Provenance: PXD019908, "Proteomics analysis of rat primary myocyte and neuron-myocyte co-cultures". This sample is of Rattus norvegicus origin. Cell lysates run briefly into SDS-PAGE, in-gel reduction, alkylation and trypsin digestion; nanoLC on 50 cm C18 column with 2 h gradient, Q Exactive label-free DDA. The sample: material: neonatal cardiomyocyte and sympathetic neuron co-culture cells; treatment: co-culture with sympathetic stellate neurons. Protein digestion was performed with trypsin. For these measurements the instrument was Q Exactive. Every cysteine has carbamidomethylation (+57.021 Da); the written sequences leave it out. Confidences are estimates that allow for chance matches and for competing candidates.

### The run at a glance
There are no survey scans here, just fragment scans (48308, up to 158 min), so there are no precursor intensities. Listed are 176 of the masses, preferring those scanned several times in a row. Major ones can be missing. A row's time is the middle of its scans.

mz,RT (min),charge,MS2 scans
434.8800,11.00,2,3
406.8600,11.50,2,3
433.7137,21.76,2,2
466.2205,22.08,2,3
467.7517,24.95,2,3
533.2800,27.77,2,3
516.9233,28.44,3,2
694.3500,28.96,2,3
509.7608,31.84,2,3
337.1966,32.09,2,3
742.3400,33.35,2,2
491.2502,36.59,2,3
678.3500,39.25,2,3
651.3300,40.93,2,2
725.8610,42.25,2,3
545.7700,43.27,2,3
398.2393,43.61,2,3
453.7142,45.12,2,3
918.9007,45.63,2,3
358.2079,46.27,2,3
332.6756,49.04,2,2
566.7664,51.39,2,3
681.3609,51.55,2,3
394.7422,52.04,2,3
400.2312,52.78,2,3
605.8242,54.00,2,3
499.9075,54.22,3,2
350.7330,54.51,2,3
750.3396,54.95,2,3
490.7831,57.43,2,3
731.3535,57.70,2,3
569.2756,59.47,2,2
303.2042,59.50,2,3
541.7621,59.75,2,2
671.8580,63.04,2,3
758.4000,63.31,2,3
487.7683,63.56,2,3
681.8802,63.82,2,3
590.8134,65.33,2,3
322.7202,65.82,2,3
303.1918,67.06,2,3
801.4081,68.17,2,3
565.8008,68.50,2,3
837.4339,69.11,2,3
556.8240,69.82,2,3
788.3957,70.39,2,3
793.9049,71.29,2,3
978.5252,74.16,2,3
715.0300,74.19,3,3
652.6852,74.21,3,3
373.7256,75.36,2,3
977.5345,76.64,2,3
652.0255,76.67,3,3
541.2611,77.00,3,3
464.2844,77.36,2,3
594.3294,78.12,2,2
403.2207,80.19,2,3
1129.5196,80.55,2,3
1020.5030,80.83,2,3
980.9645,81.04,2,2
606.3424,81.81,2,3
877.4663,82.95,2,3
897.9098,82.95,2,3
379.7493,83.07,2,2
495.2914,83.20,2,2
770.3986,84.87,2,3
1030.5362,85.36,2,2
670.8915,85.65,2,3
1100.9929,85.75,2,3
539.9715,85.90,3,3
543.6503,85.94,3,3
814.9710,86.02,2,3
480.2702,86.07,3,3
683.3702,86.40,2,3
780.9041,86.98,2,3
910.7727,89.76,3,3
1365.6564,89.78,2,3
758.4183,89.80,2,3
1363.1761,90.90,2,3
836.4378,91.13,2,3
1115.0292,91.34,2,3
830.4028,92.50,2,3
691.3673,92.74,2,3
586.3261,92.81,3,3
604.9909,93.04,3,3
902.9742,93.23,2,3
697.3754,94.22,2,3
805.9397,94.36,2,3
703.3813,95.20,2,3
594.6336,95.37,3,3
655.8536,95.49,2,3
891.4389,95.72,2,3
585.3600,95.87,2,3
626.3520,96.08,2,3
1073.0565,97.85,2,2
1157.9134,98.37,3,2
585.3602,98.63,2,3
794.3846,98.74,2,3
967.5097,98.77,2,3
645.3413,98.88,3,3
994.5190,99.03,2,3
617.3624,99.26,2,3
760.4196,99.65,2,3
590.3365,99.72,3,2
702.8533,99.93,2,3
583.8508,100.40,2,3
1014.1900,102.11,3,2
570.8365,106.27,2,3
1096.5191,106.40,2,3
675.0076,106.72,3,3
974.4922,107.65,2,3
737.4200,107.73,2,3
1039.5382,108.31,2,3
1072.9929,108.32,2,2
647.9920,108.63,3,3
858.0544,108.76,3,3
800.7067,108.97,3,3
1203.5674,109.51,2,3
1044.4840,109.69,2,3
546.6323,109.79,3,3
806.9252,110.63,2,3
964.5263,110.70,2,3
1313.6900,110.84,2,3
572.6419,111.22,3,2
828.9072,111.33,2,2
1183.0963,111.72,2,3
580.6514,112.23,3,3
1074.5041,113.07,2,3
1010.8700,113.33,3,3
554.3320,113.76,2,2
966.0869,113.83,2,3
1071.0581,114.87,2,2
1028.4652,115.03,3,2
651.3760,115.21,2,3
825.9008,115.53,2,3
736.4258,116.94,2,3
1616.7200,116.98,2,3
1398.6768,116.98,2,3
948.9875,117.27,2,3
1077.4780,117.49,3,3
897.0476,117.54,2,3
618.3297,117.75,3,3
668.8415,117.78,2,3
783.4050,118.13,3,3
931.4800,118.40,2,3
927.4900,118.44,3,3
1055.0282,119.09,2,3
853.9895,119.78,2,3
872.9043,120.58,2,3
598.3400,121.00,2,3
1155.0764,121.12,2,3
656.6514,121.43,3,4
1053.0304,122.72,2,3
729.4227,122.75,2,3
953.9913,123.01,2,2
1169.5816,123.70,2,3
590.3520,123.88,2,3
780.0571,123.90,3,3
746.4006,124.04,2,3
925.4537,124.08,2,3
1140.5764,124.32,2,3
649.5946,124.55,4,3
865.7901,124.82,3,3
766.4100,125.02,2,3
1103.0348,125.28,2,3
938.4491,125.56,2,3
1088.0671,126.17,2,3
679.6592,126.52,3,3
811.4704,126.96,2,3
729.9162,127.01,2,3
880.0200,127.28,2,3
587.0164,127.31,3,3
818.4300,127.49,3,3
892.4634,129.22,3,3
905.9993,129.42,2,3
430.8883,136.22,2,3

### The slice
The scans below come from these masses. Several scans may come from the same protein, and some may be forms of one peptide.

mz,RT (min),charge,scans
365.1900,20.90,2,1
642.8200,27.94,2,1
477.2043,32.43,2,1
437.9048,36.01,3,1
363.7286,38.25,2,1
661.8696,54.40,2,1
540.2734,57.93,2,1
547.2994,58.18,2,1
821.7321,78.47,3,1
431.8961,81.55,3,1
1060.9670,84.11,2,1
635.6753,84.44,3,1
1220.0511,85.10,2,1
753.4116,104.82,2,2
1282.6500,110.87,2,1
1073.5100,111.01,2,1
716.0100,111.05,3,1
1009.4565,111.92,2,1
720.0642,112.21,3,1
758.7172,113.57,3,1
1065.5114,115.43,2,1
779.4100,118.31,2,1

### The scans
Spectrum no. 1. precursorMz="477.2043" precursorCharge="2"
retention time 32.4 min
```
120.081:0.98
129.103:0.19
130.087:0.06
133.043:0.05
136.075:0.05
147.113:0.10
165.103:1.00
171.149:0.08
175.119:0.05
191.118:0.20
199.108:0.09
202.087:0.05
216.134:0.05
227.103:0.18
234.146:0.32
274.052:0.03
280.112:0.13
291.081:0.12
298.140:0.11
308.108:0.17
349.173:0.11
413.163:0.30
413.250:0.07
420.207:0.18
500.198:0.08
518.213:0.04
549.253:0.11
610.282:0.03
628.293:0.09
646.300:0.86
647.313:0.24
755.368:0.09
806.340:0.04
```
Call: FCPEADSK
Assignment confidence: 99%
From: Golgi apparatus protein 1 (Glg1, Q62638)
Fragment ions:
imm. F	120.081
y1-H2O	129.103
y1-NH3	130.087
imm. C(cam)	133.043
y1	147.113
int PE-CO	199.108
y2-H2O	216.134
int PE	227.103
y2	234.146
a2	280.112
int PEA	298.140
b2	308.108
y3	349.173
y4	420.207
int PEADS	500.198
y5	549.253
y6-H2O	628.293
y6	646.300
y7	806.340

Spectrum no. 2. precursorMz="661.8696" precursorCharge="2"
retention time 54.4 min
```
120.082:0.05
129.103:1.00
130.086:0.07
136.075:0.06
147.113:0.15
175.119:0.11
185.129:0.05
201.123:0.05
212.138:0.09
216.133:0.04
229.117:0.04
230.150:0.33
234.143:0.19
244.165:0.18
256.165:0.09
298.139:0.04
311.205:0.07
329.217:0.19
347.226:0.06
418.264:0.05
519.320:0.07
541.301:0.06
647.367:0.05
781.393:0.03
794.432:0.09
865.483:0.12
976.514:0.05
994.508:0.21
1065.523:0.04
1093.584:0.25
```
Call: TKVEAFQTAISK
Assignment confidence: 99%
From: Proteasome activator complex subunit 2 (Psme2, Q63798)
Fragment ions:
imm. F	120.082
y1-H2O	129.103
y1-NH3	130.086
y1	147.113
int AI	185.129
int IS	201.123
b2-H2O	212.138
y2-H2O	216.133
int VE	229.117
b2	230.150
y2	234.143
b3-H2O	311.205
b3	329.217
y3	347.226
y4	418.264
y5	519.320
y6	647.367
y7	794.432
y8	865.483
b9	976.514
y9	994.508
y10	1093.584

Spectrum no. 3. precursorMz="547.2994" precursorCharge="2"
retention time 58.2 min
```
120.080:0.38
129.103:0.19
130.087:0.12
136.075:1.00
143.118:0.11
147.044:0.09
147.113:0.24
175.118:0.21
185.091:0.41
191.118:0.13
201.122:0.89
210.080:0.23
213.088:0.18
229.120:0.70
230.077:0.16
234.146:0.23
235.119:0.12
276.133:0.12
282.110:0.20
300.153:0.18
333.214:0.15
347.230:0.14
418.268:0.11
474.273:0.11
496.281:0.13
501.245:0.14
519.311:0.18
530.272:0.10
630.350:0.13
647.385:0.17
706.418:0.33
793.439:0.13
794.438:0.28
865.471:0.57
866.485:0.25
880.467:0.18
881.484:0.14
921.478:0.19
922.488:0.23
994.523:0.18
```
Against scan 2, this peptide measures about 229.14 Da lighter. Recurring here: that scan's y1, y2, y3, y4, y5, y7, y8 and y9.
Call: VEAFQTAISK
Assignment confidence: 99%
From: Proteasome activator complex subunit 2 (Psme2, Q63798)
Fragment ions:
imm. F	120.080
y1-H2O	129.103
y1-NH3	130.087
y1	147.113
a2	201.122
b2	229.120
y2	234.146
int FQ	276.133
b3	300.153
y3	347.230
y4	418.268
y5	519.311
y6-NH3	630.350
y6	647.385
y7	794.438
y8	865.471
y9	994.523

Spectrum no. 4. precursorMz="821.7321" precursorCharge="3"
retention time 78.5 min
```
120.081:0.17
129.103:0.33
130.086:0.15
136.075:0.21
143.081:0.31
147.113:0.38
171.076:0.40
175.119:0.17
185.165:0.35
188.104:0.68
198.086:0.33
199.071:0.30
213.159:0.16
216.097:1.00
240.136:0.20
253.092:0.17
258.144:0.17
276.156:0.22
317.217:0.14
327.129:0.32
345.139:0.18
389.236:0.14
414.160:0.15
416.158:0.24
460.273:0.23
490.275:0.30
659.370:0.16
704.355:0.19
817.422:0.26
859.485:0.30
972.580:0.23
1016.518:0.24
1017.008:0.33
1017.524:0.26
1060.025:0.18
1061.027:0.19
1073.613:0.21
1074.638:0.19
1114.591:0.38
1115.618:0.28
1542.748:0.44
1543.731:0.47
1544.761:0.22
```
Call: NTESPAAIHPCGNPTVIEDALEK
Assignment confidence: 99%
From: Leiomodin-2 (Lmod2, A1A5Q0)
Fragment ions:
y1-H2O	129.103
y1-NH3	130.086
int AA	143.081
y1	147.113
int VI-CO	185.165
a2	188.104
b2-H2O	198.086
b2-NH3	199.071
int VI	213.159
b2	216.097
int PAA	240.136
y2-H2O	258.144
y2	276.156
b3-H2O	327.129
b3	345.139
y3	389.236
b4-H2O	414.160
y4	460.273
int PAAIH	490.275
y6	704.355
y7	817.422
y19++	1016.518
y20++	1060.025
y10	1114.591
y14	1542.748

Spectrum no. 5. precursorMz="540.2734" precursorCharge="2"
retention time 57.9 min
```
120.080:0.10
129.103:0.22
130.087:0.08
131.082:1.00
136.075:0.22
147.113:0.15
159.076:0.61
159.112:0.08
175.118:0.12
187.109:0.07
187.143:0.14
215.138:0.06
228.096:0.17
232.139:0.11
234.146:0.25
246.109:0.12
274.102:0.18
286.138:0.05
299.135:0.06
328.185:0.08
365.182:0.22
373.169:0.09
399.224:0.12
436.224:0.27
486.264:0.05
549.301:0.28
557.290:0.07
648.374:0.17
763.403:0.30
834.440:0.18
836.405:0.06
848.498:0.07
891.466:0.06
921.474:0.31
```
Call: SASADVLAMSK
Assignment confidence: 99%
From: Cytochrome b-c1 complex subunit Rieske, mitochondrial (Uqcrfs1, P20788)
Fragment ions:
y1-H2O	129.103
y1-NH3	130.087
a2	131.082
y1	147.113
b2	159.076
b3-H2O	228.096
y2	234.146
b3	246.109
int SAD	274.102
int ADV	286.138
b4-H2O	299.135
int DVL	328.185
y3	365.182
int SADV	373.169
int ADVL	399.224
y4	436.224
y5	549.301
y6	648.374
y7	763.403
y8	834.440
y9	921.474

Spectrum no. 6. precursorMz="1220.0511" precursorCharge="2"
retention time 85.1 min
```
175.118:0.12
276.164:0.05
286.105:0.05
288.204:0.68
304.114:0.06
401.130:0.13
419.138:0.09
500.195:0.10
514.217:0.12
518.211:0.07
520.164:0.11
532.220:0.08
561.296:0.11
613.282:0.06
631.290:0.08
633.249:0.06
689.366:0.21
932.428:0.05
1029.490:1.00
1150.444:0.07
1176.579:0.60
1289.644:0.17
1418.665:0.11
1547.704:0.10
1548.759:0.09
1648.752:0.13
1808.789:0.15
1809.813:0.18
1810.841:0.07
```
Call: VDSDTLCTEEIFPNEGAGTDLR
Assignment confidence: 99%
From: NADH-ubiquinone oxidoreductase 75 kDa subunit, mitochondrial (Ndufs1, Q66HF1)
Fragment ions:
y1	175.118
y2	288.204
int SDT	304.114
int DSDT	419.138
b5-H2O	500.195
b5	518.211
int CTEE	520.164
y5	561.296
b6-H2O	613.282
b6	631.290
y7	689.366
y9	932.428
y10	1029.490
b10	1150.444
y11	1176.579
y12	1289.644
y13	1418.665
y14	1547.704
y15	1648.752
y16	1808.789

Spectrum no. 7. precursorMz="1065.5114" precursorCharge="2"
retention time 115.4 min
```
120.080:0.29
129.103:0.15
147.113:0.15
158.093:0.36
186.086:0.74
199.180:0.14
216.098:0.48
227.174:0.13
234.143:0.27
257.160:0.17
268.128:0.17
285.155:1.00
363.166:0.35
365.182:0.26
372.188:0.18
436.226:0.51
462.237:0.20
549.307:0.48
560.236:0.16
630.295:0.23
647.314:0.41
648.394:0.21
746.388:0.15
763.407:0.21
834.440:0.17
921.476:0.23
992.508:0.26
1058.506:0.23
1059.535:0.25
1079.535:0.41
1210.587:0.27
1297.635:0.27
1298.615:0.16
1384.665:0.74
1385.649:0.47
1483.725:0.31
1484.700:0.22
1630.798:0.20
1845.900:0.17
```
Against scan 5, the neutral mass is about 1050.48 Da heavier. Recurring here: scan 5's y1, y2, y3, y4, y5, y7, y8 and y9.
Call: NAVSQFVSSMSASADVLAMSK
Assignment confidence: 99%
From: Cytochrome b-c1 complex subunit Rieske, mitochondrial (Uqcrfs1, P20788)
Fragment ions:
imm. F	120.080
y1-H2O	129.103
y1	147.113
a2	158.093
b2	186.086
int SQ	216.098
y2	234.143
a3	257.160
b3-NH3	268.128
b3	285.155
int SQF	363.166
y3	365.182
b4	372.188
y4	436.226
int VSQF	462.237
y5	549.307
b6-NH3	630.295
b6	647.314
b7	746.388
y7	763.407
y8	834.440
y9	921.476
y10	992.508
y11	1079.535
y12	1210.587
y13	1297.635
y14	1384.665
y15	1483.725
y16	1630.798
y18	1845.900

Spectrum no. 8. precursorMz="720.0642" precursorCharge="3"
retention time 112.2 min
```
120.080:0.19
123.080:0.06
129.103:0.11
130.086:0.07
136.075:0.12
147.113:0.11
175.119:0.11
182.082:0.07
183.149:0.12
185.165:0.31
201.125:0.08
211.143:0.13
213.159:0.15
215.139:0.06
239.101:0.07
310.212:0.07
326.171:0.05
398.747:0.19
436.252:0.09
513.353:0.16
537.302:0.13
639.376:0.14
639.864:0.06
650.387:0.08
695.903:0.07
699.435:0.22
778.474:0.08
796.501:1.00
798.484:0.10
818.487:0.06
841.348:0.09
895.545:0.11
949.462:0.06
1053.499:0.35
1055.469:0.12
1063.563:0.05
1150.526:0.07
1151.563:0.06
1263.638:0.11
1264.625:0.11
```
Call: LVDQEFLADPLVPPQLTIK with a sodium ion in place of a proton (+21.982 Da) (unlocalised)
Assignment confidence: 40%
From: NADH-ubiquinone oxidoreductase 75 kDa subunit, mitochondrial (Ndufs1, Q66HF1), if the peptide is right
Fragment ions:
imm. F	120.080
y1-H2O	129.103
y1-NH3	130.086
y1	147.113
int PL-CO	183.149
a2	185.165
int PL	211.143
b2	213.159
int LT	215.139
int PLV	310.212
int DPL	326.171
y7++	398.747
int PPQL	436.252
int PPQLT	537.302
int PPQLTI	650.387
y6	699.435
y7-H2O	778.474
y7	796.501
y8	895.545
b9	1053.499
b10	1150.526
b11	1263.638

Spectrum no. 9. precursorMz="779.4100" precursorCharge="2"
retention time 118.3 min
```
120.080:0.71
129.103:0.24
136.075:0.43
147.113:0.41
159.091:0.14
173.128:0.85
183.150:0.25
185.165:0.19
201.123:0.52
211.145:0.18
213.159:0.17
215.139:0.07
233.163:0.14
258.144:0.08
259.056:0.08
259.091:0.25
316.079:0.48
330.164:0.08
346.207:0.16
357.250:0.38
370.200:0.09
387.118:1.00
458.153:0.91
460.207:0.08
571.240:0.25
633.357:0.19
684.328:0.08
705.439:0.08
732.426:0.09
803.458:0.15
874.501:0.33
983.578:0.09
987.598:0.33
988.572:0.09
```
Call: (fo)-DDGAAILAAVSSIAQK
Assignment confidence: 90%
From: NADH-ubiquinone oxidoreductase 75 kDa subunit, mitochondrial (Ndufs1, Q66HF1)
Fragment ions:
y1-H2O	129.103
y1	147.113
int SI-CO	173.128
int SI	201.123
y2-NH3	258.144
b2	259.056
b3	316.079
y3	346.207
b4	387.118
b5	458.153
b6	571.240
y6	633.357
b7	684.328
y7	732.426
y8	803.458
y9	874.501
y10	987.598

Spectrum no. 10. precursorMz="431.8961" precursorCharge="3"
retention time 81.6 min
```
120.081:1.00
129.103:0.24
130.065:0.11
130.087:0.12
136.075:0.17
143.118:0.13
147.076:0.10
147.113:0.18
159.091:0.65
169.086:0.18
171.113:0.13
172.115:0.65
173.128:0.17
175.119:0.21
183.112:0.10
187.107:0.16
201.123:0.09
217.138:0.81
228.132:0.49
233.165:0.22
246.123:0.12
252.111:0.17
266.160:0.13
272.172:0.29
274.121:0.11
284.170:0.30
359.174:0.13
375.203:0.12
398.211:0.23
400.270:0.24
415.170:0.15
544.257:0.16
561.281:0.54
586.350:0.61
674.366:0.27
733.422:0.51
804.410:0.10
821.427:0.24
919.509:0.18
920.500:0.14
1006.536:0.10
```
Call: LSSSWFWKPR
Assignment confidence: 99%
From: Gasdermin domain containing 1 (Predicted), isoform CRA_a (Gsdmd, A6HS22)
Fragment ions:
imm. F	120.081
imm. W	159.091
a2	173.128
y1	175.119
b2-H2O	183.112
b2	201.123
y2	272.172
y3	400.270
b5	561.281
y4	586.350
y5	733.422
y6	919.509
y7	1006.536

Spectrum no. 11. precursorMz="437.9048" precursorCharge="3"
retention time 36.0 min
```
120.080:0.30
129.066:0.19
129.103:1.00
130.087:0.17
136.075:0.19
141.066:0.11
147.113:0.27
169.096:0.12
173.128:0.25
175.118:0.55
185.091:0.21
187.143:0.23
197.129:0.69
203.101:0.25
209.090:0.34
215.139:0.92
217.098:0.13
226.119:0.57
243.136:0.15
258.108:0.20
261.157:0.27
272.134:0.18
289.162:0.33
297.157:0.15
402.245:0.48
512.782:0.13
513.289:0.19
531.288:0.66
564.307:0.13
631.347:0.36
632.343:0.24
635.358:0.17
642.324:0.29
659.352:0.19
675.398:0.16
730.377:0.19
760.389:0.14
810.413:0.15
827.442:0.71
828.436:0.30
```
Call: ELNKPAQEINR
Assignment confidence: 99%
From: Matrix Gla protein (Mgp, P08494)
Fragment ions:
int PA	169.096
y1	175.118
a2	215.139
b2	243.136
int QE	258.108
y2-NH3	272.134
y2	289.162
int PAQ	297.157
y3	402.245
y4	531.288
b5-H2O	564.307
b6-H2O	635.358
y5-NH3	642.324
y5	659.352
y6	730.377
y7-NH3	810.413
y7	827.442

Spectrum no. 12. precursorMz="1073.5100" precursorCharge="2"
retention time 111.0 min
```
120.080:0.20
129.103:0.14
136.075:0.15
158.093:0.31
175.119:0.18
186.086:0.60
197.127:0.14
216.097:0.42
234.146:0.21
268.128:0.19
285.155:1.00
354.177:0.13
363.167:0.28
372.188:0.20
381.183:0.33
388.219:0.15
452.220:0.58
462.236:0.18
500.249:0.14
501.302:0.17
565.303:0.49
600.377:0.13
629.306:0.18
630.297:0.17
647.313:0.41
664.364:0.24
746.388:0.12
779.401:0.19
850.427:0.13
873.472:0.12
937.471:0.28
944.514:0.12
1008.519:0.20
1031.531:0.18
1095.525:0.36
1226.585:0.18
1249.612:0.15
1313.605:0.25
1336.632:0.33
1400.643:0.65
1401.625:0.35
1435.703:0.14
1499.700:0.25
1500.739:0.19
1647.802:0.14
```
Compared with scan 7, this peptide measures about 16.00 Da heavier. Recurring here: scan 7's b2, b3, b4, b6, b7 and y2. Shifted by that mass: scan 7's y3 to 381.183, y4 to 452.220, y5 to 565.303, y7 to 779.401, y8 to 850.427.
Call: NAVSQFVSSMSASADVLAM(ox)SK
Assignment confidence: 99%
From: Cytochrome b-c1 complex subunit Rieske, mitochondrial (Uqcrfs1, P20788)
Fragment ions:
imm. F	120.080
y1-H2O	129.103
a2	158.093
b2	186.086
int SQ	216.097
y2	234.146
b3-NH3	268.128
b3	285.155
b4-H2O	354.177
y3-H2O	363.167
b4	372.188
y3	381.183
y4-CH4SO	388.219
y4	452.220
int VSQF	462.236
b5	500.249
y5-CH4SO	501.302
y5	565.303
y6-CH4SO	600.377
b6-H2O	629.306
b6-NH3	630.297
b6	647.313
y6	664.364
b7	746.388
y7	779.401
y8	850.427
y9-CH4SO	873.472
y9	937.471
y10	1008.519
y11	1095.525
y12	1226.585
y13-CH4SO	1249.612
y13	1313.605
y14	1400.643
y15	1499.700

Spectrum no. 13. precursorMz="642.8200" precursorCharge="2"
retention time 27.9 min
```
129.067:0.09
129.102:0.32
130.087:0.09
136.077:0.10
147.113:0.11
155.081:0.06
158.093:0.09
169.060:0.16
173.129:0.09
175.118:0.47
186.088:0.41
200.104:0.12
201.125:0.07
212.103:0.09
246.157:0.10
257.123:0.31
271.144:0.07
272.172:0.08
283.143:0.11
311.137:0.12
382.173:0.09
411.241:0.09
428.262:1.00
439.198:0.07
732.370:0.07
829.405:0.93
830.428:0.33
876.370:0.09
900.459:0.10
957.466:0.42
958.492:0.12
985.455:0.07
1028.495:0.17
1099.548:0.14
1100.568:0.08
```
Call: GQAAGAPTAGQEAR
Assignment confidence: 99%
From: POP1 homolog, ribonuclease P/MRP subunit (Pop1, D4AE75)
Fragment ions:
int AG	129.067
a2	158.093
b2-NH3	169.060
y1	175.118
b2	186.088
int QA	200.104
y2	246.157
b3	257.123
b4-NH3	311.137
b6-NH3	439.198
y7	732.370
y8	829.405
y9	900.459
y10	957.466
y11	1028.495
y12	1099.548

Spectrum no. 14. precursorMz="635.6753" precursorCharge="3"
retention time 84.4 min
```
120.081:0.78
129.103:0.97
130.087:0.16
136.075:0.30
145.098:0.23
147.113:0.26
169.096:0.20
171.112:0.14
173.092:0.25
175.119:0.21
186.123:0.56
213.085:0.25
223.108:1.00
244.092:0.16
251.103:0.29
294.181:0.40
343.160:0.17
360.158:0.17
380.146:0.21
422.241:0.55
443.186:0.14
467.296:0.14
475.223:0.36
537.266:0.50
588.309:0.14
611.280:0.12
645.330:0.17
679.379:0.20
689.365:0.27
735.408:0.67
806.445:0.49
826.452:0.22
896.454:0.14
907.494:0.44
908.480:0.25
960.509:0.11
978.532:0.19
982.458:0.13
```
Call: IGKPAPDFTATAVVDGAFK
Assignment confidence: 99%
From: a variant or close relative of Peroxiredoxin-2 (Prdx2, P35704)
Fragment ions:
imm. F	120.081
y1-H2O	129.103
y1-NH3	130.087
int TA-CO	145.098
y1	147.113
int PA	169.096
b2	171.112
int TA	173.092
int GK	186.123
int PD	213.085
int DGA	244.092
y2	294.181
int VDGA	343.160
int PDF	360.158
y4	422.241
b5	467.296
y5	537.266
b7	679.379
y7	735.408
y8	806.445
b8	826.452
y18++	896.454
y9	907.494
y10-H2O	960.509
y10	978.532

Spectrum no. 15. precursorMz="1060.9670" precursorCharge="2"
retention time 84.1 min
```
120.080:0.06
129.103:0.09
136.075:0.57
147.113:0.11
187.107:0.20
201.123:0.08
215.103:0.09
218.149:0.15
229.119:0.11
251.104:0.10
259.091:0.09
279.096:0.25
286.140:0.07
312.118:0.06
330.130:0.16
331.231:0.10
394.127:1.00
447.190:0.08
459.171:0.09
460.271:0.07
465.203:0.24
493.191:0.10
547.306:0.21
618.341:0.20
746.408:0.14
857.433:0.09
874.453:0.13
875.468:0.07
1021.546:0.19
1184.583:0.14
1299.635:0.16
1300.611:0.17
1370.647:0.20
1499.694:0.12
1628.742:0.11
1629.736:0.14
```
Call: YDDVEEAN(deam)YFQQASELAK
Assignment confidence: 99%
From: NADH-ubiquinone oxidoreductase 75 kDa subunit, mitochondrial (Ndufs1, Q66HF1)
Fragment ions:
imm. F	120.080
y1-H2O	129.103
imm. Y	136.075
y1	147.113
int DV-CO	187.107
y2-NH3	201.123
int DV	215.103
y2	218.149
int VE	229.119
a2	251.104
int EE	259.091
b2	279.096
int DDV	330.130
y3	331.231
b3	394.127
int DDVE	459.171
y4	460.271
b4	493.191
y5	547.306
y6	618.341
y7	746.408
y8-NH3	857.433
y8	874.453
y9	1021.546
y10	1184.583
y11	1299.635
y12	1370.647
y13	1499.694
y14	1628.742
y14 isotope	1629.736

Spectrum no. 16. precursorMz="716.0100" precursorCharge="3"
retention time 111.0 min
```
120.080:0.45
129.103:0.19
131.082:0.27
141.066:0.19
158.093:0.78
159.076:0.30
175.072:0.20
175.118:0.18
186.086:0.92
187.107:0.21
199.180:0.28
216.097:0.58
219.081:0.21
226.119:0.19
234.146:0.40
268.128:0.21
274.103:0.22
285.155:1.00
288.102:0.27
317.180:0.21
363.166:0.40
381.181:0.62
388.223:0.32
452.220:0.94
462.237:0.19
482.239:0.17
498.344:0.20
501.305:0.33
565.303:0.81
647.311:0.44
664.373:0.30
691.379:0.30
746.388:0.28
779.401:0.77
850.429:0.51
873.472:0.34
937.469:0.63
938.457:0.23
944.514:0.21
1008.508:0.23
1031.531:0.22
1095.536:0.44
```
The same neutral mass as scan 12, in a different charge state and at about the same time. Shared peaks include scan 12's y4, y5, y6, y7, y8, y9, y10 and y11.
Call: NAVSQFVSSMSASADVLAM(ox)SK
Assignment confidence: 99%
From: Cytochrome b-c1 complex subunit Rieske, mitochondrial (Uqcrfs1, P20788)
Fragment ions:
imm. F	120.080
y1-H2O	129.103
int SA-CO	131.082
int SA-H2O	141.066
a2	158.093
int SA	159.076
int SS	175.072
b2	186.086
int VS	187.107
int SQ	216.097
int SM	219.081
y2	234.146
b3-NH3	268.128
int SAD	274.103
b3	285.155
y3-H2O	363.166
y3	381.181
y4-CH4SO	388.223
y4	452.220
int VSQF	462.237
b5-H2O	482.239
y5-CH4SO	501.305
y5	565.303
b6	647.311
y6	664.373
b7	746.388
y7	779.401
y8	850.429
y9-CH4SO	873.472
y9	937.469
y10-CH4SO	944.514
y10	1008.508
y11	1095.536

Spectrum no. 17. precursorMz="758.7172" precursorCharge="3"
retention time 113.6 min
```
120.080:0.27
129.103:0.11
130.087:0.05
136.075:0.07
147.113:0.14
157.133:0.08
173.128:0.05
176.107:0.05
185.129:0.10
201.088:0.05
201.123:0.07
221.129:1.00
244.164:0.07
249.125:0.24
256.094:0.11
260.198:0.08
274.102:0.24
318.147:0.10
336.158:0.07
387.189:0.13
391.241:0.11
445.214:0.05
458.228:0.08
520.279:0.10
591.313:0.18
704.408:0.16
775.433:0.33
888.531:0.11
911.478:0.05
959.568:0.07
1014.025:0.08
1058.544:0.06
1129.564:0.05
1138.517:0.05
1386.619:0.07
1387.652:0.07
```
Call: TFSLANTHADDAAAIAIAEMLK
Assignment confidence: 99%
From: Leiomodin-2 (Lmod2, A1A5Q0)
Fragment ions:
imm. F	120.080
y1-H2O	129.103
y1-NH3	130.087
y1	147.113
int LA-CO	157.133
int SL-CO	173.128
int LA	185.129
int AE	201.088
int SL	201.123
a2	221.129
b2	249.125
y2	260.198
b3-H2O	318.147
b3	336.158
y3	391.241
int IAEM	445.214
b5	520.279
y5	591.313
y6	704.408
y7	775.433
y8	888.531
y9	959.568
b14	1386.619

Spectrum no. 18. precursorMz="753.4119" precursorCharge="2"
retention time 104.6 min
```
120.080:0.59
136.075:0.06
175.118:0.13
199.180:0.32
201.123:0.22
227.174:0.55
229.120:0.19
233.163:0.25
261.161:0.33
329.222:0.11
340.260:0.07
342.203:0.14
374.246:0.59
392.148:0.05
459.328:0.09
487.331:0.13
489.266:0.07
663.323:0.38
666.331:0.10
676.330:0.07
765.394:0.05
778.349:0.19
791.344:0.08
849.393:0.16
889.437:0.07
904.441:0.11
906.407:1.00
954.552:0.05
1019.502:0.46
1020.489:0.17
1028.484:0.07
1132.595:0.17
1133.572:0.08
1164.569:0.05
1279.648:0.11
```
Call: LLFLLGADGGCITR
Assignment confidence: 99%
From: NADH-ubiquinone oxidoreductase 75 kDa subunit, mitochondrial (Ndufs1, Q66HF1)
Fragment ions:
imm. F	120.080
y1	175.118
a2	199.180
b2	227.174
int LF-CO	233.163
int LF	261.161
b3	374.246
b4	487.331
y6	663.323
y7	778.349
y8	849.393
y9	906.407
y10	1019.502
y11	1132.595
y12	1279.648

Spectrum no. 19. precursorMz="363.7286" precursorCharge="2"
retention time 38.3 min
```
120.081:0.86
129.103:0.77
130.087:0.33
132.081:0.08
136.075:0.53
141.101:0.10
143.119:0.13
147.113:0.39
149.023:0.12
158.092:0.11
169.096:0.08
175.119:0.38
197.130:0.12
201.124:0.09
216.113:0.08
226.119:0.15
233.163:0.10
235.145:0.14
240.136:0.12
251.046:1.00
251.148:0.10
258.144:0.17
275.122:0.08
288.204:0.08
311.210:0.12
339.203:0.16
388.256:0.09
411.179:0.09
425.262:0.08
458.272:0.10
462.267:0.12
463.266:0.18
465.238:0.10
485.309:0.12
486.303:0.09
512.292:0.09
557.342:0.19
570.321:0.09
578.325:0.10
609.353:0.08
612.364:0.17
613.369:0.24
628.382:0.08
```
Call: unidentified

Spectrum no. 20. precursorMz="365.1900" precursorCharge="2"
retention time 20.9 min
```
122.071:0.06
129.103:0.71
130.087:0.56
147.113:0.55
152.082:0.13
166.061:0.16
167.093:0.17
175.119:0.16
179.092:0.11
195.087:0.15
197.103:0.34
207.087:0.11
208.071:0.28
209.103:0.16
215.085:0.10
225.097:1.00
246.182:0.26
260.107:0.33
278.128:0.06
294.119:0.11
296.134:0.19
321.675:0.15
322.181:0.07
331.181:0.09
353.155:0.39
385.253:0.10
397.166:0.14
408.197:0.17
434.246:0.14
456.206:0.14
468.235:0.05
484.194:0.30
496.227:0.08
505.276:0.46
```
Call: SHAGMVK
Assignment confidence: 99%
From: Golgi-resident adenosine 3',5'-bisphosphate 3'-phosphatase (Bpnt2, D4AD37)
Fragment ions:
y1-H2O	129.103
y1-NH3	130.087
y1	147.113
a2	197.103
b2-H2O	207.087
int HA	209.103
b2	225.097
y2	246.182
int AGM	260.107
b3-H2O	278.128
b3	296.134
y6++	321.675
b4	353.155
int HAGM	397.166
y4	434.246
b5	484.194
y5	505.276

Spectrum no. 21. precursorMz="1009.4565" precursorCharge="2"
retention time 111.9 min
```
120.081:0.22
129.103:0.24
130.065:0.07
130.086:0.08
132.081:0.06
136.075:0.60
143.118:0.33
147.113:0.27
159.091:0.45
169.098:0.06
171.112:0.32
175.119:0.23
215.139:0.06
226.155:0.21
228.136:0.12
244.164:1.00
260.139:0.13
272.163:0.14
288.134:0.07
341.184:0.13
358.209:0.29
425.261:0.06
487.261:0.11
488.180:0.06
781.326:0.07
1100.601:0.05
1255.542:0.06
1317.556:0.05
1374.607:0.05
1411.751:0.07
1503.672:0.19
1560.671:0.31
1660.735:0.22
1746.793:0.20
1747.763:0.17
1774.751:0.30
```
Call: GITWGEDTLMEYLENPK plus a sodium ion in place of a proton (+21.982 Da), site not determined
Assignment confidence: 90%
From: Cytochrome c, somatic (Cycs, P62898)
Fragment ions:
y1-H2O	129.103
y1-NH3	130.086
imm. Y	136.075
a2	143.118
y1	147.113
imm. W	159.091
b2	171.112
int IT	215.139
y2-H2O	226.155
y2	244.164
int TW-CO	260.139
b3	272.163
int TW	288.134
y3-NH3	341.184
y3	358.209
y4	487.261
b7	781.326
b11	1255.542
y11	1374.607
y12	1503.672
y13	1560.671
b14	1660.735
y14	1746.793
b15	1774.751

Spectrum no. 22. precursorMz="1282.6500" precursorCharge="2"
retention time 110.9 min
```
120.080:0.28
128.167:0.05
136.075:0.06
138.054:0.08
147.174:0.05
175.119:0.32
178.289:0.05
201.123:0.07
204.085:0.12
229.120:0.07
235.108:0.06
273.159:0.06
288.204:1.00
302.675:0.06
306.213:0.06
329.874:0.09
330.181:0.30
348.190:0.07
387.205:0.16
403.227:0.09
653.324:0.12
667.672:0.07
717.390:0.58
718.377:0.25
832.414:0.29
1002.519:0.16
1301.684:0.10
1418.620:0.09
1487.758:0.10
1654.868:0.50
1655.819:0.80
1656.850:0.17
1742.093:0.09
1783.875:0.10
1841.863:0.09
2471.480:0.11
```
Call: FSLFGLGGEPAGGAAEVAVDGGTVDLR selected as M+2
Assignment confidence: 90%
From: Golgi-resident adenosine 3',5'-bisphosphate 3'-phosphatase (Bpnt2, D4AD37)
Fragment ions:
imm. F	120.080
y1	175.119
int SL	201.123
int EV	229.120
b2	235.108
y2	288.204
b3-H2O	330.181
b3	348.190
y3	403.227
y7	717.390
y8	832.414
y10	1002.519
y13	1301.684
y18	1654.868
y19	1783.875

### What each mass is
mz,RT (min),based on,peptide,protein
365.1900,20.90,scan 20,SHAGMVK,Bpnt2
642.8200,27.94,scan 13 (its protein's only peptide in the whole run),GQAAGAPTAGQEAR,Pop1 (rests on one peptide)
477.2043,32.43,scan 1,FCPEADSK,Glg1
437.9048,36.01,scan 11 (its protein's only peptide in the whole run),ELNKPAQEINR,Mgp (rests on one peptide)
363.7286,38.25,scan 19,unlabelled,-
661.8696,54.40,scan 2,TKVEAFQTAISK,Psme2
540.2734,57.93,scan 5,SASADVLAMSK,Uqcrfs1
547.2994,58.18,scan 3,VEAFQTAISK,Psme2
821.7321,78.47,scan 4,NTESPAAIHPCGNPTVIEDALEK,Lmod2
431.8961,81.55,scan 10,LSSSWFWKPR,Gsdmd
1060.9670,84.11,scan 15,YDDVEEAN(deam)YFQQASELAK,Ndufs1
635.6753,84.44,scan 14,IGKPAPDFTATAVVDGAFK,a variant or close relative of Prdx2
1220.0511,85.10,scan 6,VDSDTLCTEEIFPNEGAGTDLR,Ndufs1
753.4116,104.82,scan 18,LLFLLGADGGCITR,Ndufs1
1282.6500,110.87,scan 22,FSLFGLGGEPAGGAAEVAVDGGTVDLR selected as M+2,Bpnt2
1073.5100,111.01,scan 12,NAVSQFVSSMSASADVLAM(ox)SK,Uqcrfs1
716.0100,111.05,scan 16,NAVSQFVSSMSASADVLAM(ox)SK,Uqcrfs1
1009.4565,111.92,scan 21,GITWGEDTLMEYLENPK with a sodium ion in place of a proton (+21.982 Da); the site is not settled,Cycs
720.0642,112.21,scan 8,"LVDQEFLADPLVPPQLTIK, carrying a sodium ion in place of a proton (+21.982 Da) at an undetermined site (only a guess)","Ndufs1, if the peptide is right"
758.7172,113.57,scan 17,TFSLANTHADDAAAIAIAEMLK,Lmod2
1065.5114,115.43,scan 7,NAVSQFVSSMSASADVLAMSK,Uqcrfs1
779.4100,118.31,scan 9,(fo)-DDGAAILAAVSSIAQK,Ndufs1

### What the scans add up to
- Scans 2 and 3: 2 peptides of Proteasome activator complex subunit 2 (Psme2, Q63798). These scans cover residues 154-165 of its 238 residues.
- Scans 4 and 17: 2 peptides of Leiomodin-2 (Lmod2, A1A5Q0). These scans cover residues 189-211 and 250-271 of its 549 residues.
- Scans 5, 7, 12 and 16: 2 peptides of Cytochrome b-c1 complex subunit Rieske, mitochondrial (Uqcrfs1, P20788). These scans cover residues 131-151 of its 274 residues.
- Scans 6, 9, 15 and 18: 4 peptides of NADH-ubiquinone oxidoreductase 75 kDa subunit, mitochondrial (Ndufs1, Q66HF1). These scans cover residues 361-382, 484-499, 544-557 and 656-673 of its 727 residues. Scan 8 may belong here too.
- Scans 20 and 22: 2 peptides of Golgi-resident adenosine 3',5'-bisphosphate 3'-phosphatase (Bpnt2, D4AD37). These scans cover residues 36-62 and 242-248 of its 356 residues.